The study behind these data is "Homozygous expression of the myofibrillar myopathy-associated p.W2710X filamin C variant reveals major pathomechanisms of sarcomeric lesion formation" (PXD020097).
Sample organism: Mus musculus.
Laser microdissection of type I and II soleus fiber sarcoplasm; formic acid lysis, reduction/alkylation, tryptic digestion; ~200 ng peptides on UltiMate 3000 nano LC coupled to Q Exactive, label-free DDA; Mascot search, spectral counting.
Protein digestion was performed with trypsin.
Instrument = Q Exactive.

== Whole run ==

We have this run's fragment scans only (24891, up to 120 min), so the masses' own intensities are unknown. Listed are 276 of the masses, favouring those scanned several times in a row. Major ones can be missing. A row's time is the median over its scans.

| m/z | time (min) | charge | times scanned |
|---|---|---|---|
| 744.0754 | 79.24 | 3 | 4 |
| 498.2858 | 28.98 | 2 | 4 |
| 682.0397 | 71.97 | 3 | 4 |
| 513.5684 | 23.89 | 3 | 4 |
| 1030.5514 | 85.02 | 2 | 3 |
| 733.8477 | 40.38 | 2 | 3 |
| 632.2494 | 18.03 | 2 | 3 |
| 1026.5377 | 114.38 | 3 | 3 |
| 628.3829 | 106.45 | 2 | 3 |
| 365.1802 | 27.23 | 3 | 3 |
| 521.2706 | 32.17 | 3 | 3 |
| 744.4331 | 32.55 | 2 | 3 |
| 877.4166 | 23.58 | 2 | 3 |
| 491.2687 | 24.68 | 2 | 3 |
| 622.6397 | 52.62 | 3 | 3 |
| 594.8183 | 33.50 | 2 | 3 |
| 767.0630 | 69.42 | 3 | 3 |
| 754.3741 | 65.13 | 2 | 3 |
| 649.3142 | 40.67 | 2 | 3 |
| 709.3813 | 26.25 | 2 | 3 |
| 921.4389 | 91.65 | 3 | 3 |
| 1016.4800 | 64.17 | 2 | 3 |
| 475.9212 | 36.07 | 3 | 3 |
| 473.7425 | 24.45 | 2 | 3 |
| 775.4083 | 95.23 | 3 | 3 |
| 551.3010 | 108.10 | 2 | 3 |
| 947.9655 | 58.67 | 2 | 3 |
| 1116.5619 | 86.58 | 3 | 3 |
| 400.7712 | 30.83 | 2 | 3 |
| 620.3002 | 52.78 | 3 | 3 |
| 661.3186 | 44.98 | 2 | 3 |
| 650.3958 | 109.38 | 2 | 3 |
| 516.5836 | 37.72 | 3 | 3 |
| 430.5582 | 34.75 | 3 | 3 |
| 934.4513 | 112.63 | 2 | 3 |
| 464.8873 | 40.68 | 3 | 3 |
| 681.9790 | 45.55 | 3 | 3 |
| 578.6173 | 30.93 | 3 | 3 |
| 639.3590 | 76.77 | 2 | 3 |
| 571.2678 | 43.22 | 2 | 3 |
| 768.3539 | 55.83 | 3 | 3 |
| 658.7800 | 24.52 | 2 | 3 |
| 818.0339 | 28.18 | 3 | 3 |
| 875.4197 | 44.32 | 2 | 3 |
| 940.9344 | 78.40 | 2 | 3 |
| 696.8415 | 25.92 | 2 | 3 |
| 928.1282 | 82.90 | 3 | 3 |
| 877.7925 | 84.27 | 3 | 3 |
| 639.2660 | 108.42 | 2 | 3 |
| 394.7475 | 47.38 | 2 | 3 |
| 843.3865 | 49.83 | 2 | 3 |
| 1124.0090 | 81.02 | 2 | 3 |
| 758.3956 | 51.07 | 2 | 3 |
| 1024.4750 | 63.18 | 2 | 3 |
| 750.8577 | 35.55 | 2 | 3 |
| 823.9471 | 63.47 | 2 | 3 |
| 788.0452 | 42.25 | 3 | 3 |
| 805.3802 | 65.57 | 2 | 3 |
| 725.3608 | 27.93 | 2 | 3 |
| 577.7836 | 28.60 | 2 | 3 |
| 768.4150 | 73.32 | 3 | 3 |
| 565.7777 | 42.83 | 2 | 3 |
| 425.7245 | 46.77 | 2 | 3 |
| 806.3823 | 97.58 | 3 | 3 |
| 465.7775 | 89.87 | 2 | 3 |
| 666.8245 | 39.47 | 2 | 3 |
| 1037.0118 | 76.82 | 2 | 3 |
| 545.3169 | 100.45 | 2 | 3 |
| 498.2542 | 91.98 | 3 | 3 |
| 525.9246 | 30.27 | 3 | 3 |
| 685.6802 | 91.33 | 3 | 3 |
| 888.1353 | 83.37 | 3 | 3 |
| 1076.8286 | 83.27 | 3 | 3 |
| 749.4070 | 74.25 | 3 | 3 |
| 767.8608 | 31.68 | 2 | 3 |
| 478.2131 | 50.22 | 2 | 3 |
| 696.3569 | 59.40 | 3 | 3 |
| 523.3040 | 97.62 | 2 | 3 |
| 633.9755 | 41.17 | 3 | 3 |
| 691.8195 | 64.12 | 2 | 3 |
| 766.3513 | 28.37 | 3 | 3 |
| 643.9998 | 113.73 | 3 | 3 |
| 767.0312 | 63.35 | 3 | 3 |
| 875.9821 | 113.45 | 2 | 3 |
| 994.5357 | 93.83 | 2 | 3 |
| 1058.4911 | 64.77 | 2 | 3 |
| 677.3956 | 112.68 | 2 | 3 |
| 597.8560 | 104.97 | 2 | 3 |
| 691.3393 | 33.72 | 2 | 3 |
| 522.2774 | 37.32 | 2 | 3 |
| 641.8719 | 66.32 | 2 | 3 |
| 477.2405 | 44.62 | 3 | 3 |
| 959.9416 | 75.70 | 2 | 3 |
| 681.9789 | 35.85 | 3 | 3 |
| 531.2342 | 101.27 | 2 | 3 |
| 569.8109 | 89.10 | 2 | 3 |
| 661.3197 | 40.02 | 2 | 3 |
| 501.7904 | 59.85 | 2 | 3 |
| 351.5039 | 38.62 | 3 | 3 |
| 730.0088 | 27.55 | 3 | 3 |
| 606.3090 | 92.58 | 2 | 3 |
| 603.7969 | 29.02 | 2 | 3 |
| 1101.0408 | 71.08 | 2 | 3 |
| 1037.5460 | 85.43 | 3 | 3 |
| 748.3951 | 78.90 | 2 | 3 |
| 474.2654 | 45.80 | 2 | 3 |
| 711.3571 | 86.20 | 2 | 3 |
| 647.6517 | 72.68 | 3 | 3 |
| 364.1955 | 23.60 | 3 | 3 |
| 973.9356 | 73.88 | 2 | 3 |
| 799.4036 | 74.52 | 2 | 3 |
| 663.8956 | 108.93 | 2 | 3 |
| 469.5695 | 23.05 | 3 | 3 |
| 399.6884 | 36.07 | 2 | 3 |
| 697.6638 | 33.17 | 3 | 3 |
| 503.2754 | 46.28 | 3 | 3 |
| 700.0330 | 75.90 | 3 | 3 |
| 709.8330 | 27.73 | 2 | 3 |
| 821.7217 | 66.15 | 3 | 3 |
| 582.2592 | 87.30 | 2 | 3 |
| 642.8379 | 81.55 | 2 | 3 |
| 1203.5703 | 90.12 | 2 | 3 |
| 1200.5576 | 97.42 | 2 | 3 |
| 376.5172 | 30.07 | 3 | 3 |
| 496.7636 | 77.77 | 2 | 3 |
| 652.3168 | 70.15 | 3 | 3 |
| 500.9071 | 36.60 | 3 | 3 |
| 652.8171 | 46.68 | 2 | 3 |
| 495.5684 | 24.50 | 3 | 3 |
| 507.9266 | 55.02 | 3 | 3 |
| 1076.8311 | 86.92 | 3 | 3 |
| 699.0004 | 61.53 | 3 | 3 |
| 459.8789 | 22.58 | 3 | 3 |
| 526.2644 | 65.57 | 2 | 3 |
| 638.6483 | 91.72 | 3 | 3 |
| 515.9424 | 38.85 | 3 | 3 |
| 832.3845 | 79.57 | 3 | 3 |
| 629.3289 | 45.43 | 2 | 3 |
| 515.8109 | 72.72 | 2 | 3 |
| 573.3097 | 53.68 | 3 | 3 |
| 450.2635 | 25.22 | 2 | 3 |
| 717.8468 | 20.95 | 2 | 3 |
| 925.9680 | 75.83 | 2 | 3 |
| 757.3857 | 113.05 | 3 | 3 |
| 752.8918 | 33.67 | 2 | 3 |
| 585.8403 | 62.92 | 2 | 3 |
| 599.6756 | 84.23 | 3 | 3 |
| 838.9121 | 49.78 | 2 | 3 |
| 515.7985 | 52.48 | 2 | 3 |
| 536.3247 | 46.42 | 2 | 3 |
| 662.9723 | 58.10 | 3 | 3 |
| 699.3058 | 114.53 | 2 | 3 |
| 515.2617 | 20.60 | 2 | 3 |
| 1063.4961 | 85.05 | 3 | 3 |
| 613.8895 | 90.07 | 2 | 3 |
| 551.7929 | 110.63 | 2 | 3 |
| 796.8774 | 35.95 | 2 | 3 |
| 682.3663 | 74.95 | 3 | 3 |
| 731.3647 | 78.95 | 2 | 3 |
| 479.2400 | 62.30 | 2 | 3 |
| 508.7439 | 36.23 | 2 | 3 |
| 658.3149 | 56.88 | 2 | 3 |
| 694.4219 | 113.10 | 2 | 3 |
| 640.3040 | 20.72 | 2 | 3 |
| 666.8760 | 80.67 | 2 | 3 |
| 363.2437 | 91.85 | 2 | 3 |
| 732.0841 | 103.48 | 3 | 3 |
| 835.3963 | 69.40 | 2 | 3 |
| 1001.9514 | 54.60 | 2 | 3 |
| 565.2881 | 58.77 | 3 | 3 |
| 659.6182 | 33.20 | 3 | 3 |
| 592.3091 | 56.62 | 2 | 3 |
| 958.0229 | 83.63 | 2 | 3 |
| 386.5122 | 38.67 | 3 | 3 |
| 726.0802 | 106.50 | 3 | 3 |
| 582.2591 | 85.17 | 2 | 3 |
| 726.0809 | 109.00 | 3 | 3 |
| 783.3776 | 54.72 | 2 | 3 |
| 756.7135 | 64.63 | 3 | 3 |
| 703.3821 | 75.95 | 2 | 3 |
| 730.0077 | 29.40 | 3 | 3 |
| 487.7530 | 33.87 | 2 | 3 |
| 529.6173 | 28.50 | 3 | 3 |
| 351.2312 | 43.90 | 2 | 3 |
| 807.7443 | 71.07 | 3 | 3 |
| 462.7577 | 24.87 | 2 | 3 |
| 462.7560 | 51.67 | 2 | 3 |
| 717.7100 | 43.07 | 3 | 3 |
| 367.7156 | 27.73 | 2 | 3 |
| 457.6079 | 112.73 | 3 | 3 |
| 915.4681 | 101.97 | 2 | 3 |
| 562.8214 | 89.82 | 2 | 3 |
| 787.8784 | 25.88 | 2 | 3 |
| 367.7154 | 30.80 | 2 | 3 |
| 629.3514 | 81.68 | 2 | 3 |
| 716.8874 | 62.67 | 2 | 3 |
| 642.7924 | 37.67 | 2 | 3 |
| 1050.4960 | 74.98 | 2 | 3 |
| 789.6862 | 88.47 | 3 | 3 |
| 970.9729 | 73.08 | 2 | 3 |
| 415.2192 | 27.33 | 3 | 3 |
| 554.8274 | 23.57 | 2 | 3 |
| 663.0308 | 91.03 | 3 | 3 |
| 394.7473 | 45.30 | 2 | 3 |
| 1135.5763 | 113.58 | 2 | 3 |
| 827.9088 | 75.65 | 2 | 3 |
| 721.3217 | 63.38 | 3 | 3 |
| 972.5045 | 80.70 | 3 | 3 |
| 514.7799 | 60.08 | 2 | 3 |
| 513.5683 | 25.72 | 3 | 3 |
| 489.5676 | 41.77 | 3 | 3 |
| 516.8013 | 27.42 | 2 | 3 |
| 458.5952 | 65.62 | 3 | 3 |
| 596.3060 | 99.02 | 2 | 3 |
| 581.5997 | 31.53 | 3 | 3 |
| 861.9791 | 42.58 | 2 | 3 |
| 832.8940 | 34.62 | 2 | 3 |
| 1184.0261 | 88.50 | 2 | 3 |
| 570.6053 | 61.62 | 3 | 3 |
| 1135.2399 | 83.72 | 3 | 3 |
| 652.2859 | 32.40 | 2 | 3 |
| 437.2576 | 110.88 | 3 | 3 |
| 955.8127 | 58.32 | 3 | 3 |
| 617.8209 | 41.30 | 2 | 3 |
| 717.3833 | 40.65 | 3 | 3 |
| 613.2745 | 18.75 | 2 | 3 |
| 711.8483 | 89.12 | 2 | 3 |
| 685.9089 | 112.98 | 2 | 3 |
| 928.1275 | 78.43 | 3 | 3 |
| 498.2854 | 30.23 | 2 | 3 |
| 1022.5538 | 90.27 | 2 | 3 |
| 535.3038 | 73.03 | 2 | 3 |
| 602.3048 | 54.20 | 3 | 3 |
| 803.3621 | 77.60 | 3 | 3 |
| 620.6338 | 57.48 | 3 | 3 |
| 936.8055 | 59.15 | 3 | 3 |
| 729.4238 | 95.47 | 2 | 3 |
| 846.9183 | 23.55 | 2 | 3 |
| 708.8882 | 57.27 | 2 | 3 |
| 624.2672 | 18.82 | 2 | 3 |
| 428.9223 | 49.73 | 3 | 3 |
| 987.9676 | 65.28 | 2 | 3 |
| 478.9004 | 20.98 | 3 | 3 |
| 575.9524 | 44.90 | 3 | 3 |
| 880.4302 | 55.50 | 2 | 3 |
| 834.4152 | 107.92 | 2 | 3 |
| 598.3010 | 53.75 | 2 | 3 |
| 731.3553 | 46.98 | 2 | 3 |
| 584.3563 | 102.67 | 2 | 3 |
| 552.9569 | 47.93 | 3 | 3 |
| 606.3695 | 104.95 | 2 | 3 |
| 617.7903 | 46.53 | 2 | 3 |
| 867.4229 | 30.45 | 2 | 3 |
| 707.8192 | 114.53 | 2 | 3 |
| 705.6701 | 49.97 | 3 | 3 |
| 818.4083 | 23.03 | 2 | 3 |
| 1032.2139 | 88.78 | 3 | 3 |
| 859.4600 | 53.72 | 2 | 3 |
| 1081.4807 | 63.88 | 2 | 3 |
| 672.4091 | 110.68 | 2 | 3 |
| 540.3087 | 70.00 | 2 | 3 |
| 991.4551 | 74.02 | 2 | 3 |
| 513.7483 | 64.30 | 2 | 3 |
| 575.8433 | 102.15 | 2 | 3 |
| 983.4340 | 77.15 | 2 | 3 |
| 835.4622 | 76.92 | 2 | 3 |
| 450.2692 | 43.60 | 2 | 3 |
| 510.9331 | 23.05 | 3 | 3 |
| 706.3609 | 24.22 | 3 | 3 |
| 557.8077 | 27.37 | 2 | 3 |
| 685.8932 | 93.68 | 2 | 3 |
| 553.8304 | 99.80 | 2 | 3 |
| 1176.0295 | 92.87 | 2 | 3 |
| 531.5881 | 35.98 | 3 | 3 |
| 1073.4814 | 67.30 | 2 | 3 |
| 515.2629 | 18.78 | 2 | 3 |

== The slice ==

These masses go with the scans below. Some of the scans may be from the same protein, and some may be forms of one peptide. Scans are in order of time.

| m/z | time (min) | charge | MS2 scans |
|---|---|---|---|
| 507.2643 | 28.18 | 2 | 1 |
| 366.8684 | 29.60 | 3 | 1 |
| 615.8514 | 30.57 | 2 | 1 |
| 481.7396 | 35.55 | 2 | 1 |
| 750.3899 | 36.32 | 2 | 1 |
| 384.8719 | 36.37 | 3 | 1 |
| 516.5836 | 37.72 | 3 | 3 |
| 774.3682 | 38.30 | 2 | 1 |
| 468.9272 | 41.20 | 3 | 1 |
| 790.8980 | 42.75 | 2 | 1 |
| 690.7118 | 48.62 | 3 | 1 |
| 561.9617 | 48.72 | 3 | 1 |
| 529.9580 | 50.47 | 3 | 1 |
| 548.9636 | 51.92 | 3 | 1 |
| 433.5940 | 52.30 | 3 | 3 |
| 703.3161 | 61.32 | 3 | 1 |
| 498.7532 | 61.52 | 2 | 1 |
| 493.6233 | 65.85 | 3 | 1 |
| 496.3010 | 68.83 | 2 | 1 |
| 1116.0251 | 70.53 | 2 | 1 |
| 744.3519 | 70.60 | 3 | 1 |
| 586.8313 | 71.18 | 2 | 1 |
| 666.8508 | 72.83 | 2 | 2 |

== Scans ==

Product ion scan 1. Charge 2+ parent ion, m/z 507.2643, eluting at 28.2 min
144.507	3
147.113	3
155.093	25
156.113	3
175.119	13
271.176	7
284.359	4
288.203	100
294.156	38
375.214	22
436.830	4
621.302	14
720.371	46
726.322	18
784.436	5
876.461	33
Fragment annotation:
m/z 175.119: y1
m/z 271.176: y2-17
m/z 288.203: y2
m/z 294.156: b2
m/z 375.214: b3-18
m/z 621.302: y5
m/z 720.371: y6
m/z 726.322: b6
m/z 876.461: y7
ID: HK(+27.99)VSMDLR
Certainty: 90%
Protein: Troponin I, slow skeletal muscle (Tnni1, Q9WUZ5)

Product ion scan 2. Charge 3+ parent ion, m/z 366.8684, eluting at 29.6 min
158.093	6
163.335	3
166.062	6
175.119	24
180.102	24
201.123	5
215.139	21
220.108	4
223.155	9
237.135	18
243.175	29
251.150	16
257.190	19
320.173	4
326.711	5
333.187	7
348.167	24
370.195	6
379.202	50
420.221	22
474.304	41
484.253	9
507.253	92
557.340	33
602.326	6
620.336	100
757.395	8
Fragment annotation:
m/z 158.093: y1-17
m/z 175.119: y1
m/z 201.123: internal LS
m/z 215.139: a2
m/z 223.155: internal HL-28
m/z 237.135: internal VH
m/z 251.150: internal HL
m/z 333.187: y3
m/z 370.195: y7-18^2
m/z 379.202: y7^2
m/z 420.221: y4
m/z 484.253: y9-18^2
m/z 507.253: y5
m/z 602.326: y6-18
m/z 620.336: y6
m/z 757.395: y7
ID: LEVHLSSGTR
Certainty: 99%
Protein: Laminin subunit alpha-2 (Lama2, Q60675)

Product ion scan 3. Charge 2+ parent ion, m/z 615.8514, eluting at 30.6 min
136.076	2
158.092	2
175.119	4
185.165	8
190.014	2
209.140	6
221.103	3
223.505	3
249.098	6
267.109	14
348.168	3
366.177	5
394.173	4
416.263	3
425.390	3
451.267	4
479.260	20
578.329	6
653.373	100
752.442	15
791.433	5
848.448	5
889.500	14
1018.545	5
Fragment annotation:
m/z 158.092: y1-17
m/z 175.119: y1
m/z 185.165: a2
m/z 249.098: internal EH-18
m/z 267.109: internal EH
m/z 348.168: internal VEH-18
m/z 366.177: internal VEH
m/z 451.267: a4
m/z 479.260: b4
m/z 578.329: b5
m/z 653.373: y6
m/z 752.442: y7
m/z 889.500: y8
m/z 1018.545: y9
ID: LVEHVPGQPVR
Certainty: 99%
Protein: Laminin subunit alpha-2 (Lama2, Q60675)

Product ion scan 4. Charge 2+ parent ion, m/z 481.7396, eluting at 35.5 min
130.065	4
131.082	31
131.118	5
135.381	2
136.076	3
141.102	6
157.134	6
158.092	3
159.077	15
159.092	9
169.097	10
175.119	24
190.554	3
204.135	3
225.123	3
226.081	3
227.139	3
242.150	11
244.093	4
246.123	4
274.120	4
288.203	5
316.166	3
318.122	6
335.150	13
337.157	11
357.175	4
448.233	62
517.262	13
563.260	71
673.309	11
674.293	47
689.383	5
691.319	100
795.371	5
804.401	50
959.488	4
Fragment annotation:
m/z 131.082: a2
m/z 158.092: y1-17
m/z 159.077: b2
m/z 175.119: y1
m/z 242.150: internal LQ
m/z 244.093: internal QD
m/z 274.120: internal LC(+57.02)
m/z 318.122: y2-17
m/z 335.150: y2
m/z 337.157: y5-18^2
m/z 357.175: internal LQD
m/z 448.233: y3
m/z 563.260: y4
m/z 673.309: y5-18
m/z 674.293: y5-17
m/z 691.319: y5
m/z 804.401: y6
ID: SALQDLC(+57.02)R
Certainty: 99%
Protein: Troponin I, slow skeletal muscle (Tnni1, Q9WUZ5)

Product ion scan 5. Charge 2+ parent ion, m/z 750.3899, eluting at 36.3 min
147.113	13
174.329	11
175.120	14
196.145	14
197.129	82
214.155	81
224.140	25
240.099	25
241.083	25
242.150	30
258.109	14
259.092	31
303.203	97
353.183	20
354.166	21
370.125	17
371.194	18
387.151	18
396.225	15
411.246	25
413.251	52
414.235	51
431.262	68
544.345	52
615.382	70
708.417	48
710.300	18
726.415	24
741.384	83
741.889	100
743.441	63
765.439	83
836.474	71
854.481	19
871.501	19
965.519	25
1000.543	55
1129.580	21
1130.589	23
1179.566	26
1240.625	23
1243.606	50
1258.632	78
Fragment annotation:
m/z 147.113: y1
m/z 214.155: a2
m/z 224.140: b2-18
m/z 240.099: internal EQ-18
m/z 241.083: internal EE-18
m/z 242.150: b2
m/z 258.109: internal EQ
m/z 259.092: internal EE
m/z 303.203: y2
m/z 353.183: b3-18
m/z 354.166: b3-17
m/z 371.194: b3
m/z 387.151: internal EEQ
m/z 413.251: y3-18
m/z 414.235: y3-17
m/z 431.262: y3
m/z 544.345: y4
m/z 615.382: y5
m/z 726.415: y6-17
m/z 741.384: prec-18^2
m/z 741.889: prec-18^2 M+1
m/z 743.441: y6
m/z 854.481: y7-17
m/z 871.501: y7
m/z 1000.543: y8
m/z 1129.580: y9
m/z 1130.589: y9 M+1
m/z 1179.566: b10-18
m/z 1240.625: y10-18
m/z 1258.632: y10
ID: QLEEEQQALQK(+27.99)K
Certainty: 90%
Protein: Tropomyosin beta chain (Tpm2, P58774)

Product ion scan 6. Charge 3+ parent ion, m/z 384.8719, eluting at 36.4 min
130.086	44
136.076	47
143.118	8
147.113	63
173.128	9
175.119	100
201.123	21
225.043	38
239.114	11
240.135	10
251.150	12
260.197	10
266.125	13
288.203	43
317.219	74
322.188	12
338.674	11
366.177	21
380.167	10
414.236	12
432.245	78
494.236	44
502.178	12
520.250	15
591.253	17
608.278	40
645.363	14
Fragment annotation:
m/z 130.086: y1-17
m/z 147.113: y1
m/z 201.123: a2
m/z 251.150: internal LH
m/z 260.197: y2
m/z 266.125: internal HQ
m/z 317.219: y3
m/z 366.177: b3
m/z 380.167: internal HQN
m/z 414.236: y4-18
m/z 432.245: y4
m/z 494.236: b4
m/z 591.253: b5-17
m/z 608.278: b5
ID: DLHQNLDGLK
Certainty: 99%
Protein: Laminin subunit alpha-2 (Lama2, Q60675)

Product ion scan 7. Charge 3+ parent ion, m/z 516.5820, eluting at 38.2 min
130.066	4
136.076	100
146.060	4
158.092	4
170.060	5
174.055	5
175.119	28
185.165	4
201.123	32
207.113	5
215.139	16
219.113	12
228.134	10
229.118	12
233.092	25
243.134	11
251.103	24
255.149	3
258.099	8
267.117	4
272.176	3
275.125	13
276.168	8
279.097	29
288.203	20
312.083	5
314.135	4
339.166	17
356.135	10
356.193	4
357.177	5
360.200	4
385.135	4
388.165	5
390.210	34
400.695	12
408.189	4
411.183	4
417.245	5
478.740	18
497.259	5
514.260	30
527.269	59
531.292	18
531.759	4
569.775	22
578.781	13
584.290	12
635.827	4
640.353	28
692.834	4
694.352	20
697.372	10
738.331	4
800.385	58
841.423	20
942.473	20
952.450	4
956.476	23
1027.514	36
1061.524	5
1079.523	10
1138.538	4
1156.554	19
Fragment annotation:
m/z 136.076: imm(Y)
m/z 158.092: y1-17
m/z 175.119: y1
m/z 201.123: internal DI-28
m/z 215.139: internal IE-28
m/z 228.134: internal AK(+27.99)
m/z 229.118: internal DI
m/z 243.134: internal IE
m/z 251.103: a2
m/z 276.168: y2
m/z 279.097: b2
m/z 339.166: internal EAK(+27.99)-18
m/z 357.177: internal EAK(+27.99)
m/z 388.165: internal AK(+27.99)C(+57.02)
m/z 390.210: y3
m/z 400.695: y6^2
m/z 411.183: internal C(+57.02)LH
m/z 478.740: y7^2
m/z 514.260: y8^2
m/z 527.269: y4
m/z 569.775: y9-18^2
m/z 578.781: y9^2
m/z 640.353: y5
m/z 692.834: y11^2
m/z 800.385: y6
m/z 956.476: y7
m/z 1027.514: y8
m/z 1138.538: y9-18
m/z 1156.554: y9
ID: YDIEAK(+27.99)C(+57.02)LHNTR
Certainty: 90%
Protein: Troponin I, slow skeletal muscle (Tnni1, Q9WUZ5)

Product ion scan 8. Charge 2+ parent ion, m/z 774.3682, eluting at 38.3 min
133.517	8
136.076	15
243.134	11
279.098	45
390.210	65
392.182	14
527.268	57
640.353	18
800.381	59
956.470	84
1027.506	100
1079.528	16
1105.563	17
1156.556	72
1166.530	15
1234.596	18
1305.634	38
The same neutral mass as scan 7, at another charge and at about the same time. Recurring here: scan 7's b2, y3, y4, y5, y6, y7, y8 and y9.
Fragment annotation:
m/z 136.076: imm(Y)
m/z 243.134: internal IE
m/z 279.098: b2
m/z 390.210: y3
m/z 392.182: b3
m/z 527.268: y4
m/z 640.353: y5
m/z 800.381: y6
m/z 956.470: y7
m/z 1027.506: y8
m/z 1156.556: y9
ID: YDIEAK(+27.99)C(+57.02)LHNTR
Certainty: 90%
Protein: Troponin I, slow skeletal muscle (Tnni1, Q9WUZ5)

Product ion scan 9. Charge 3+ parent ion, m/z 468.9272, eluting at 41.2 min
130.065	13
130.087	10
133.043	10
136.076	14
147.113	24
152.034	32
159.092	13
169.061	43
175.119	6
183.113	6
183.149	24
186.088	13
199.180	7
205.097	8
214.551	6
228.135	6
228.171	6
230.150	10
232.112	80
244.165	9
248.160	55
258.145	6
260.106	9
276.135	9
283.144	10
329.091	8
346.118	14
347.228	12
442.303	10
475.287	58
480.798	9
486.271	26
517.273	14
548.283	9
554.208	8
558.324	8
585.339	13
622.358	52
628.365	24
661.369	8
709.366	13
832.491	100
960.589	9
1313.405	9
Fragment annotation:
m/z 130.087: y1-17
m/z 133.043: imm(C(cam))
m/z 147.113: y1
m/z 169.061: b2-17
m/z 186.088: b2
m/z 205.097: internal FG
m/z 228.135: internal GAV
m/z 228.171: internal VK
m/z 230.150: y2-18
m/z 232.112: internal C(+57.02)V-28
m/z 248.160: y2
m/z 260.106: internal C(+57.02)V
m/z 276.135: internal FGA
m/z 329.091: b3-17
m/z 346.118: b3
m/z 347.228: y3
m/z 475.287: y5
m/z 480.798: y9^2
m/z 486.271: internal PLFGA
m/z 585.339: internal PLFGAV
m/z 622.358: y6
m/z 832.491: y8
m/z 960.589: y9
ID: GQC(+57.02)VKPLFGAVTK
Certainty: 99%
Protein: Fibrillin-1 (Fbn1, Q61554)

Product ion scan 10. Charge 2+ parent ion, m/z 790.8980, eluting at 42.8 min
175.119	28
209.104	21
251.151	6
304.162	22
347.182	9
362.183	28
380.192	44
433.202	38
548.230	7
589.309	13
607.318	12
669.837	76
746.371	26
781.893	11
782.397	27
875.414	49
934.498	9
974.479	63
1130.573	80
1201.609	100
Fragment annotation:
m/z 175.119: y1
m/z 209.104: internal HA
m/z 251.151: internal LH
m/z 304.162: y2
m/z 362.183: b3-18
m/z 380.192: b3
m/z 433.202: y3
m/z 548.230: y4
m/z 589.309: b5-18
m/z 607.318: b5
m/z 669.837: y11^2
m/z 746.371: y6
m/z 781.893: prec-18^2
m/z 782.397: prec-17^2
m/z 875.414: y7
m/z 934.498: b8
m/z 974.479: y8
m/z 1130.573: y9
m/z 1201.609: y10
ID: ELHAK(+27.99)VEVVDEER
Certainty: 90%
Protein: Troponin I, slow skeletal muscle (Tnni1, Q9WUZ5)

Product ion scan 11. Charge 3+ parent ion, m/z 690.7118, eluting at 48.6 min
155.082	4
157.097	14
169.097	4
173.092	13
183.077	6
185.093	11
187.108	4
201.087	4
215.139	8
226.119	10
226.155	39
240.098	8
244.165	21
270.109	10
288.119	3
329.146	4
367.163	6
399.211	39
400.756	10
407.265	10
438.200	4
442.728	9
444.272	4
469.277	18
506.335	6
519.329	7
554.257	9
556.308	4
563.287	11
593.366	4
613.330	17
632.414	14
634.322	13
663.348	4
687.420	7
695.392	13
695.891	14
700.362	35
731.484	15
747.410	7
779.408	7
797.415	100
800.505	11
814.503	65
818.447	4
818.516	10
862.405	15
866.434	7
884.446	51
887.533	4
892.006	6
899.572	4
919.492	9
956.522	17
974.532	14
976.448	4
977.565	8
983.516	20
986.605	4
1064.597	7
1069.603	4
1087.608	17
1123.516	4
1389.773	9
Fragment annotation:
m/z 157.097: internal SP-28
m/z 169.097: internal PA
m/z 173.092: a2
m/z 183.077: b2-18
m/z 185.093: internal SP
m/z 187.108: internal VS
m/z 201.087: b2
m/z 226.119: internal PQ
m/z 226.155: y2-18
m/z 244.165: y2
m/z 270.109: b3-18
m/z 288.119: b3
m/z 329.146: internal SPSG
m/z 367.163: b4-18
m/z 399.211: y8^2
m/z 407.265: internal PPVL
m/z 438.200: b5-18
m/z 442.728: y9^2
m/z 469.277: y4
m/z 506.335: internal PPVLV
m/z 519.329: internal PKPPV
m/z 554.257: internal PSGSPQ
m/z 556.308: y5
m/z 593.366: internal PPVLVS
m/z 613.330: y6
m/z 632.414: internal PKPPVL
m/z 663.348: b7-18
m/z 695.392: y14^2
m/z 695.891: y14^2 M+1
m/z 700.362: y7
m/z 779.408: y8-18
m/z 797.415: y8
m/z 866.434: y9-18
m/z 884.446: y9
m/z 892.006: y18^2
m/z 956.522: b10-18
m/z 974.532: b10
m/z 983.516: y10
m/z 1069.603: b11-18
m/z 1087.608: b11
m/z 1389.773: y14
ID: EASPAPKPPVLVSPSGSPQPK
Certainty: 99%
Protein: Junctional sarcoplasmic reticulum protein 1 (Jsrp1, Q3MI48)

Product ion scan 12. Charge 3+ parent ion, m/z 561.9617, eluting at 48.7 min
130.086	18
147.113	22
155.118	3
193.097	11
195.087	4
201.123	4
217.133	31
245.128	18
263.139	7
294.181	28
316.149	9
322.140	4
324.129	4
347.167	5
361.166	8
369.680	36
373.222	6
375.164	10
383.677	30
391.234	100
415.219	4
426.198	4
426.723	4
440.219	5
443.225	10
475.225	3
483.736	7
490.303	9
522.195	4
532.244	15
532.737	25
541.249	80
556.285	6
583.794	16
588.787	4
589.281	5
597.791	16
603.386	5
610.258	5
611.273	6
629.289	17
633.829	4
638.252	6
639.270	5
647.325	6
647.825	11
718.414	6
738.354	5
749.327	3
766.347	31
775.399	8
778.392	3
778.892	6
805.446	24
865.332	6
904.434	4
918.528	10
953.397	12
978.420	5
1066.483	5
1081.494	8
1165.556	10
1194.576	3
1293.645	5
Fragment annotation:
m/z 130.086: y1-17
m/z 147.113: y1
m/z 195.087: internal GH
m/z 201.123: internal LS
m/z 217.133: internal PF-28
m/z 245.128: internal PF
m/z 294.181: y2
m/z 316.149: internal LSD
m/z 324.129: internal EGH
m/z 373.222: y3-18
m/z 375.164: b7-17^2
m/z 383.677: b7^2
m/z 391.234: y3
m/z 415.219: internal SDIV
m/z 426.198: b4-17
m/z 440.219: b8^2
m/z 443.225: b4
m/z 475.225: b9-17^2
m/z 483.736: b9^2
m/z 490.303: y4
m/z 532.244: b10-18^2
m/z 532.737: b10-17^2
m/z 541.249: b10^2
m/z 556.285: prec-17^3
m/z 588.787: b11-18^2
m/z 589.281: b11-17^2
m/z 597.791: b11^2
m/z 603.386: y5
m/z 611.273: b6-18
m/z 629.289: b6
m/z 647.325: b12^2
m/z 718.414: y6
m/z 738.354: a7
m/z 749.327: b7-17
m/z 766.347: b7
m/z 778.392: y14^2
m/z 805.446: y7
m/z 918.528: y8
m/z 1081.494: b10
m/z 1194.576: b11
m/z 1293.645: b12
ID: KAQDEGHLSDIVPFK
Certainty: 99%
Protein: Trifunctional enzyme subunit beta, mitochondrial (Hadhb, Q99JY0)

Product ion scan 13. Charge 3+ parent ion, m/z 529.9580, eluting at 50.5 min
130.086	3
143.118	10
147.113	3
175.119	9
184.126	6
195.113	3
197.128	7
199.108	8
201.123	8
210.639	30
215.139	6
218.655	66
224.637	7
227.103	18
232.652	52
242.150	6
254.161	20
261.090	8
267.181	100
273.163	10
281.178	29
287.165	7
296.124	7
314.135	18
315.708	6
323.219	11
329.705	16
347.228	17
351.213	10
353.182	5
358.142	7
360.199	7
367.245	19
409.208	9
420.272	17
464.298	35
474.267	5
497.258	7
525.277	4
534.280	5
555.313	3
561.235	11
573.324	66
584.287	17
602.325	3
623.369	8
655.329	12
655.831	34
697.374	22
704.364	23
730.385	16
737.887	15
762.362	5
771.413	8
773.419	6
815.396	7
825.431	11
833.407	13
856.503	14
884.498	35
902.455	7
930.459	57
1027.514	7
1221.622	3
Fragment annotation:
m/z 130.086: y1-17
m/z 147.113: y1
m/z 175.119: b3-18^2
m/z 184.126: b3^2
m/z 195.113: internal PP
m/z 199.108: internal PE-28
m/z 201.123: internal SL
m/z 227.103: internal PE
m/z 232.652: b4^2
m/z 254.161: internal PR
m/z 261.090: internal EM
m/z 281.178: b5^2
m/z 287.165: y5^2
m/z 296.124: internal PES-18
m/z 314.135: internal PES
m/z 329.705: b6^2
m/z 347.228: y3
m/z 351.213: internal PRP
m/z 358.142: internal PEM
m/z 367.245: b3
m/z 464.298: b4
m/z 555.313: y5-18
m/z 573.324: y5
m/z 655.831: b12-18^2
m/z 704.364: y6
m/z 737.887: y13^2
m/z 815.396: y7-18
m/z 833.407: y7
m/z 856.503: a8
m/z 884.498: b8
m/z 930.459: y8
m/z 1027.514: y9
m/z 1221.622: y11
ID: LPRPPPPEMPESLK
Certainty: 99%
Protein: Solute carrier family 25 member 3 (Slc25a3, G5E902)

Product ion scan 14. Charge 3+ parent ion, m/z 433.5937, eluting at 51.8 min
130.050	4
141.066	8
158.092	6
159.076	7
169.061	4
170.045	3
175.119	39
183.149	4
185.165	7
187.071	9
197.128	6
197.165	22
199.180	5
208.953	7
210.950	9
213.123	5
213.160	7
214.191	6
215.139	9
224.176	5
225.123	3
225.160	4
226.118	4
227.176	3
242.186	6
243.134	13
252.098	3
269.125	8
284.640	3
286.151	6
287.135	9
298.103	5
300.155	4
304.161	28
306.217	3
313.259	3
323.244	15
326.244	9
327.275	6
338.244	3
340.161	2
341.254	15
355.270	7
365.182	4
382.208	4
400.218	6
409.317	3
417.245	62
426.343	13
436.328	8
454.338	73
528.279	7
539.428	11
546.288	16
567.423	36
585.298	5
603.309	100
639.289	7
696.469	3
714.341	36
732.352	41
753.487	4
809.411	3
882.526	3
Fragment annotation:
m/z 158.092: y1-17
m/z 159.076: internal EG-28
m/z 169.061: internal EG-18
m/z 175.119: y1
m/z 185.165: internal LV-28
m/z 187.071: internal EG
m/z 199.180: internal IL-28
m/z 213.160: internal LV
m/z 214.191: a2
m/z 215.139: internal LE-28
m/z 224.176: b2-18
m/z 225.123: internal LE-18
m/z 225.160: b2-17
m/z 227.176: internal IL
m/z 242.186: b2
m/z 243.134: internal LE
m/z 286.151: y2-18
m/z 287.135: y2-17
m/z 300.155: internal LEG
m/z 304.161: y2
m/z 313.259: a3
m/z 323.244: b3-18
m/z 326.244: internal LVI
m/z 341.254: b3
m/z 400.218: y3-17
m/z 417.245: y3
m/z 426.343: a4
m/z 436.328: b4-18
m/z 454.338: b4
m/z 528.279: y4-18
m/z 539.428: a5
m/z 546.288: y4
m/z 567.423: b5
m/z 585.298: y5-18
m/z 603.309: y5
m/z 696.469: b6
m/z 714.341: y6-18
m/z 732.352: y6
m/z 753.487: b7
m/z 882.526: b8
ID: KLVILEGELER
Certainty: 99%
Protein: Tropomyosin beta chain (Tpm2, P58774)

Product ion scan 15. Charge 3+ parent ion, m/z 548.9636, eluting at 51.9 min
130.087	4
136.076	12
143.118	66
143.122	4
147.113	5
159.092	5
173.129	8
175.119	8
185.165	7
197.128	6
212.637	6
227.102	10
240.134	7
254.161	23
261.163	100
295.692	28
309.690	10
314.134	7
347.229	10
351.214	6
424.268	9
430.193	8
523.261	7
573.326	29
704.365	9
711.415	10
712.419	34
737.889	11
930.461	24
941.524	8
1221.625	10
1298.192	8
Relative to scan 13, this peptide measures about 57.02 Da heavier. Recurring here: that scan's y1, y3, y5, y6, y8, y11 and y13^2. Moved by the same mass, divided by the ion's charge: scan 13's b3 to 424.268, b3^2 to 212.637, b4^2 to 261.163, b5^2 to 309.690, b8 to 941.524.
Fragment annotation:
m/z 130.087: y1-17
m/z 143.118: a1
m/z 147.113: y1
m/z 212.637: b3^2
m/z 227.102: internal PE
m/z 254.161: internal PR
m/z 261.163: b4^2
m/z 309.690: b5^2
m/z 314.134: internal PES
m/z 347.229: y3
m/z 351.214: internal PRP
m/z 424.268: b3
m/z 573.326: y5
m/z 704.365: y6
m/z 737.889: y13^2
m/z 930.461: y8
m/z 941.524: b8
m/z 1221.625: y11
ID: (+57.02)-LPRPPPPEMPESLK
Certainty: 90%
Protein: Solute carrier family 25 member 3 (Slc25a3, G5E902)

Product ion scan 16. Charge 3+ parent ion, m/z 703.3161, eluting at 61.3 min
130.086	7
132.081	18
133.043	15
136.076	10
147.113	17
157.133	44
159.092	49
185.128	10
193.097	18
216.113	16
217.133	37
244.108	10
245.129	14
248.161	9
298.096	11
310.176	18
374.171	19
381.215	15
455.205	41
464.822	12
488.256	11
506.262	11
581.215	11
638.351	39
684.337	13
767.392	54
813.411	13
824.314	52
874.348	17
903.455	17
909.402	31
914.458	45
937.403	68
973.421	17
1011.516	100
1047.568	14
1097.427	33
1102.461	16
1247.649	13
Fragment annotation:
m/z 130.086: y1-17
m/z 133.043: imm(C(cam))
m/z 136.076: imm(Y)
m/z 147.113: y1
m/z 159.092: imm(W)
m/z 216.113: a2
m/z 217.133: internal PF-28
m/z 244.108: b2
m/z 245.129: internal PF
m/z 298.096: internal HC(+57.02)
m/z 310.176: y2
m/z 374.171: internal PFE
m/z 381.215: y3
m/z 506.262: y9^2
m/z 638.351: y6
m/z 767.392: y7
m/z 824.314: b7
m/z 909.402: a8
m/z 914.458: y8
m/z 937.403: b8
m/z 1011.516: y9
m/z 1097.427: b9
ID: GWGPHC(+57.02)EIC(+57.02)PFEGTVAYK
Certainty: 99%
Protein: Fibrillin-1 (Fbn1, Q61554)

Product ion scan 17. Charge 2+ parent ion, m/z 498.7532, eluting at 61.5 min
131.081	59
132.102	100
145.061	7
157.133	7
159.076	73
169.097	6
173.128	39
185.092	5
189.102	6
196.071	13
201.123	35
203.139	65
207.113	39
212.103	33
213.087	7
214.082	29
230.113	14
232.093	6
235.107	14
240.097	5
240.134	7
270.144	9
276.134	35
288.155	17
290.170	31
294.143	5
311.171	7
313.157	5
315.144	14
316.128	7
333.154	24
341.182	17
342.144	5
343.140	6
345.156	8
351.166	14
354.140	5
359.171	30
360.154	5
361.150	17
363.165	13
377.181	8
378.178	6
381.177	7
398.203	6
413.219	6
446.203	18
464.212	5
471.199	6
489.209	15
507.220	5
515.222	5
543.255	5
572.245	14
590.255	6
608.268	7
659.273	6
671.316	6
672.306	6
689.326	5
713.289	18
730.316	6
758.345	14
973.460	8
Fragment annotation: no assignments
ID: not identified

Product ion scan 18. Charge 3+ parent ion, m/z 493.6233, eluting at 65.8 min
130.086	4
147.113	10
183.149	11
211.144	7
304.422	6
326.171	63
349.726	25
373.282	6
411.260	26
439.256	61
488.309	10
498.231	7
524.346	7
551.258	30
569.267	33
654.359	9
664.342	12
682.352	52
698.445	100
Fragment annotation:
m/z 130.086: y1-17
m/z 147.113: y1
m/z 183.149: internal PL-28
m/z 211.144: internal PL
m/z 326.171: internal PLD
m/z 349.726: y6^2
m/z 373.282: y3
m/z 439.256: internal PLDL
m/z 488.309: y4
m/z 498.231: b5
m/z 551.258: b6-18
m/z 569.267: b6
m/z 654.359: a7
m/z 664.342: b7-18
m/z 682.352: b7
m/z 698.445: y6
ID: GTTHTALVPLDLIK
Certainty: 99%
Protein: Solute carrier family 25 member 3 (Slc25a3, G5E902)

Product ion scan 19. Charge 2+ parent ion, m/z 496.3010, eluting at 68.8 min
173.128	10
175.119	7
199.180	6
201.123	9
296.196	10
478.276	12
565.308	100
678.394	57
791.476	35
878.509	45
Fragment annotation:
m/z 173.128: a2
m/z 175.119: y1
m/z 201.123: b2
m/z 296.196: b3-18
m/z 478.276: y3
m/z 565.308: y4
m/z 678.394: y5
m/z 791.476: y6
m/z 878.509: y7
ID: LSLLSK(+27.99)FR
Certainty: 90%
Protein: Trifunctional enzyme subunit beta, mitochondrial (Hadhb, Q99JY0) (or a close relative)

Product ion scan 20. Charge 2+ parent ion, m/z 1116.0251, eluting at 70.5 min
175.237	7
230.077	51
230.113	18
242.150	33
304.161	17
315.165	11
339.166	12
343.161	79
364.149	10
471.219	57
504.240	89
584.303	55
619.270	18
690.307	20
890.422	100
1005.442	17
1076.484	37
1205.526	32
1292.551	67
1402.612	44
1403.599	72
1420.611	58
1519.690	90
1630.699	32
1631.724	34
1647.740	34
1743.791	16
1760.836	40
Fragment annotation:
m/z 230.077: b2
m/z 242.150: internal LQ
m/z 304.161: y2
m/z 315.165: a3
m/z 343.161: b3
m/z 471.219: b4
m/z 504.240: y4
m/z 584.303: b5
m/z 619.270: y5
m/z 690.307: y6
m/z 890.422: y8
m/z 1005.442: y9
m/z 1076.484: y10
m/z 1205.526: y11
m/z 1292.551: y12
m/z 1402.612: y13-18
m/z 1403.599: y13-17
m/z 1420.611: y13
m/z 1519.690: y14
m/z 1647.740: y15
m/z 1743.791: y16-17
m/z 1760.836: y16
ID: NDLQLQVQSEADSLADAEER
Certainty: 99%
Protein: Myosin-1 (Myh1, Q5SX40) (or a close relative)

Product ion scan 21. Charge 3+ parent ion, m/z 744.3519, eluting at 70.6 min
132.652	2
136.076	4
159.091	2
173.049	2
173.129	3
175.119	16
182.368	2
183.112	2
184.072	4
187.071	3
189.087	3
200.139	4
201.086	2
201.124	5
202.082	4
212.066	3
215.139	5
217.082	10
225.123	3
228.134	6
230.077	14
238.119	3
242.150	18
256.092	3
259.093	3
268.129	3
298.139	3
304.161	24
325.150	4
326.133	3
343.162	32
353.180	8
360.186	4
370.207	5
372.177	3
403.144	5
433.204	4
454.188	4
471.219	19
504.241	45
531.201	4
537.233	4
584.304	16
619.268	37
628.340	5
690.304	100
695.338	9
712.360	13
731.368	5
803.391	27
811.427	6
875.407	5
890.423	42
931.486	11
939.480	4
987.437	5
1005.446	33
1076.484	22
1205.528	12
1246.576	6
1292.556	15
Same neutral mass as scan 20, in a different charge state and at about the same time. The peaks in common include that scan's y4, y5, y6, y8, y9, y10, y11 and y12.
Fragment annotation:
m/z 173.129: internal SL-28
m/z 175.119: y1
m/z 183.112: internal SL-18
m/z 187.071: internal AD
m/z 189.087: internal SE-28
m/z 200.139: internal QV-28
m/z 201.086: internal EA
m/z 201.124: internal SL
m/z 202.082: a2
m/z 212.066: b2-18
m/z 217.082: internal SE
m/z 228.134: internal QV
m/z 230.077: b2
m/z 242.150: internal LQ
m/z 259.093: internal EE
m/z 304.161: y2
m/z 325.150: b3-18
m/z 326.133: b3-17
m/z 343.162: b3
m/z 370.207: internal QLQ
m/z 403.144: internal SEAD
m/z 433.204: y3
m/z 454.188: b4-17
m/z 471.219: b4
m/z 504.241: y4
m/z 584.304: b5
m/z 619.268: y5
m/z 690.304: y6
m/z 695.338: b6-17
m/z 712.360: b6
m/z 803.391: y7
m/z 811.427: b7
m/z 890.423: y8
m/z 939.480: b8
m/z 987.437: y9-18
m/z 1005.446: y9
m/z 1076.484: y10
m/z 1205.528: y11
m/z 1292.556: y12
ID: NDLQLQVQSEADSLADAEER
Certainty: 99%
Protein: Myosin-1 (Myh1, Q5SX40) (or a close relative)

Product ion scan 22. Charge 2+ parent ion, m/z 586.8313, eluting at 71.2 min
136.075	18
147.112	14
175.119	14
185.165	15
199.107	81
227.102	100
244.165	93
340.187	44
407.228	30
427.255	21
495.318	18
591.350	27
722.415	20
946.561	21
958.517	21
Fragment annotation:
m/z 147.112: y1
m/z 199.107: a2
m/z 227.102: b2
m/z 244.165: y2
m/z 340.187: b3
m/z 946.561: y8
ID: EPLISFLEPK
Certainty: 85%
Protein: Zinc finger homeobox protein 4 (Zfhx4, Q9JJN2)

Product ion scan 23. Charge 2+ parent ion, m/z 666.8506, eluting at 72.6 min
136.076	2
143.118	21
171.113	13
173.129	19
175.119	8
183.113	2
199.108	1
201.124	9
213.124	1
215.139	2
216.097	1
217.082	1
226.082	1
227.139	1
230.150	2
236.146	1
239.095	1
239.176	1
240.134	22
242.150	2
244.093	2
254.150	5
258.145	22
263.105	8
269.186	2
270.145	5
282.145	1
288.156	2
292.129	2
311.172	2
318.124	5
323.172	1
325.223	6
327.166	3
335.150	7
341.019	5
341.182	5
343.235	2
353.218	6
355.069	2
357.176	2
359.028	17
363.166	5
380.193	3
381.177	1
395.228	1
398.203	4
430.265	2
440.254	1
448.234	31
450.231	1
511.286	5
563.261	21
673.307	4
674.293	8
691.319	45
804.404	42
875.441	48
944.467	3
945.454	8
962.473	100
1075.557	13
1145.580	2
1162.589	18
Against scan 4, the neutral mass is about 370.22 Da heavier. Recurring here: that scan's y1, y2, y3, y4, y5 and y6.
Fragment annotation:
m/z 143.118: a2
m/z 171.113: b2
m/z 173.129: internal LS-28
m/z 175.119: y1
m/z 183.113: internal LS-18
m/z 201.124: internal LS
m/z 216.097: internal QD-28
m/z 230.150: a3
m/z 240.134: b3-18
m/z 242.150: internal LQ
m/z 244.093: internal QD
m/z 258.145: b3
m/z 270.145: internal SLS-18
m/z 288.156: internal SLS
m/z 318.124: y2-17
m/z 335.150: y2
m/z 353.218: b4-18
m/z 357.176: internal LQD
m/z 440.254: b5-18
m/z 448.234: y3
m/z 511.286: b6-18
m/z 563.261: y4
m/z 673.307: y5-18
m/z 674.293: y5-17
m/z 691.319: y5
m/z 804.404: y6
m/z 875.441: y7
m/z 944.467: y8-18
m/z 945.454: y8-17
m/z 962.473: y8
m/z 1075.557: y9
m/z 1162.589: y10
ID: GLSLSALQDLC(+57.02)R
Certainty: 99%
Protein: Troponin I, slow skeletal muscle (Tnni1, Q9WUZ5)

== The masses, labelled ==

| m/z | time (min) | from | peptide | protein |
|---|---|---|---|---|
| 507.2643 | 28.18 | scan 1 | HK(+27.99)VSMDLR | Tnni1 |
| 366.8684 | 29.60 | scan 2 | LEVHLSSGTR | Lama2 |
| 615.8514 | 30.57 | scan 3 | LVEHVPGQPVR | Lama2 |
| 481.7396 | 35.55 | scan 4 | SALQDLC(+57.02)R | Tnni1 |
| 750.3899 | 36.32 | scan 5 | QLEEEQQALQK(+27.99)K | Tpm2 |
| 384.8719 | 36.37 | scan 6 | DLHQNLDGLK | Lama2 |
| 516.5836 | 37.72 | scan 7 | YDIEAK(+27.99)C(+57.02)LHNTR | Tnni1 |
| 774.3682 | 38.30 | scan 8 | YDIEAK(+27.99)C(+57.02)LHNTR | Tnni1 |
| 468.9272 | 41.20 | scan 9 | GQC(+57.02)VKPLFGAVTK | Fbn1 |
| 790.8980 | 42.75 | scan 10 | ELHAK(+27.99)VEVVDEER | Tnni1 |
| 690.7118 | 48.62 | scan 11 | EASPAPKPPVLVSPSGSPQPK | Jsrp1 |
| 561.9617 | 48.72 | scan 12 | KAQDEGHLSDIVPFK | Hadhb |
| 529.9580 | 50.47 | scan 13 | LPRPPPPEMPESLK | Slc25a3 |
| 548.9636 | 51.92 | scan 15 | (+57.02)-LPRPPPPEMPESLK | Slc25a3 |
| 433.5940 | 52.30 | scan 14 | KLVILEGELER | Tpm2 |
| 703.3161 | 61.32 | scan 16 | GWGPHC(+57.02)EIC(+57.02)PFEGTVAYK | Fbn1 |
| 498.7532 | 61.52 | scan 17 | unknown | - |
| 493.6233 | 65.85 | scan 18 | GTTHTALVPLDLIK | Slc25a3 |
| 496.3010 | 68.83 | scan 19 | LSLLSK(+27.99)FR | Hadhb (or a close relative) |
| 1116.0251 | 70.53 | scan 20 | NDLQLQVQSEADSLADAEER | Myh1 (or a close relative) |
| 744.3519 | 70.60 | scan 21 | NDLQLQVQSEADSLADAEER | Myh1 (or a close relative) |
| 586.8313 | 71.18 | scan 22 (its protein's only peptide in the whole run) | EPLISFLEPK | Zfhx4 (rests on one peptide) |
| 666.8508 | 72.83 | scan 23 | GLSLSALQDLC(+57.02)R | Tnni1 |

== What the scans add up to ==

- Scans 1, 4, 7, 8, 10 and 23: 5 peptides of Troponin I, slow skeletal muscle (Tnni1, Q9WUZ5). These scans cover residues 56-92 and 132-139 of its 187 residues.
- Scans 2, 3 and 6: 3 peptides of Laminin subunit alpha-2 (Lama2, Q60675). These scans cover residues 65-75, 2053-2062 and 2591-2600 of its 3118 residues.
- Scans 5 and 14: 2 peptides of Tropomyosin beta chain (Tpm2, P58774). These scans cover residues 38-49 and 168-178 of its 284 residues.
- Scans 9 and 16: 2 peptides of Fibrillin-1 (Fbn1, Q61554). These scans cover residues 670-682 and 2372-2389 of its 2873 residues.
- Scans 12 and 19: 2 peptides of Trifunctional enzyme subunit beta, mitochondrial (Hadhb, Q99JY0). These scans cover residues 197-204 and 255-269 of its 475 residues. 1 of the peptides could also come from a close relative.
- Scans 13, 15 and 18: 2 peptides of Solute carrier family 25 member 3 (Slc25a3, G5E902). These scans cover residues 73-86 and 338-351 of its 358 residues.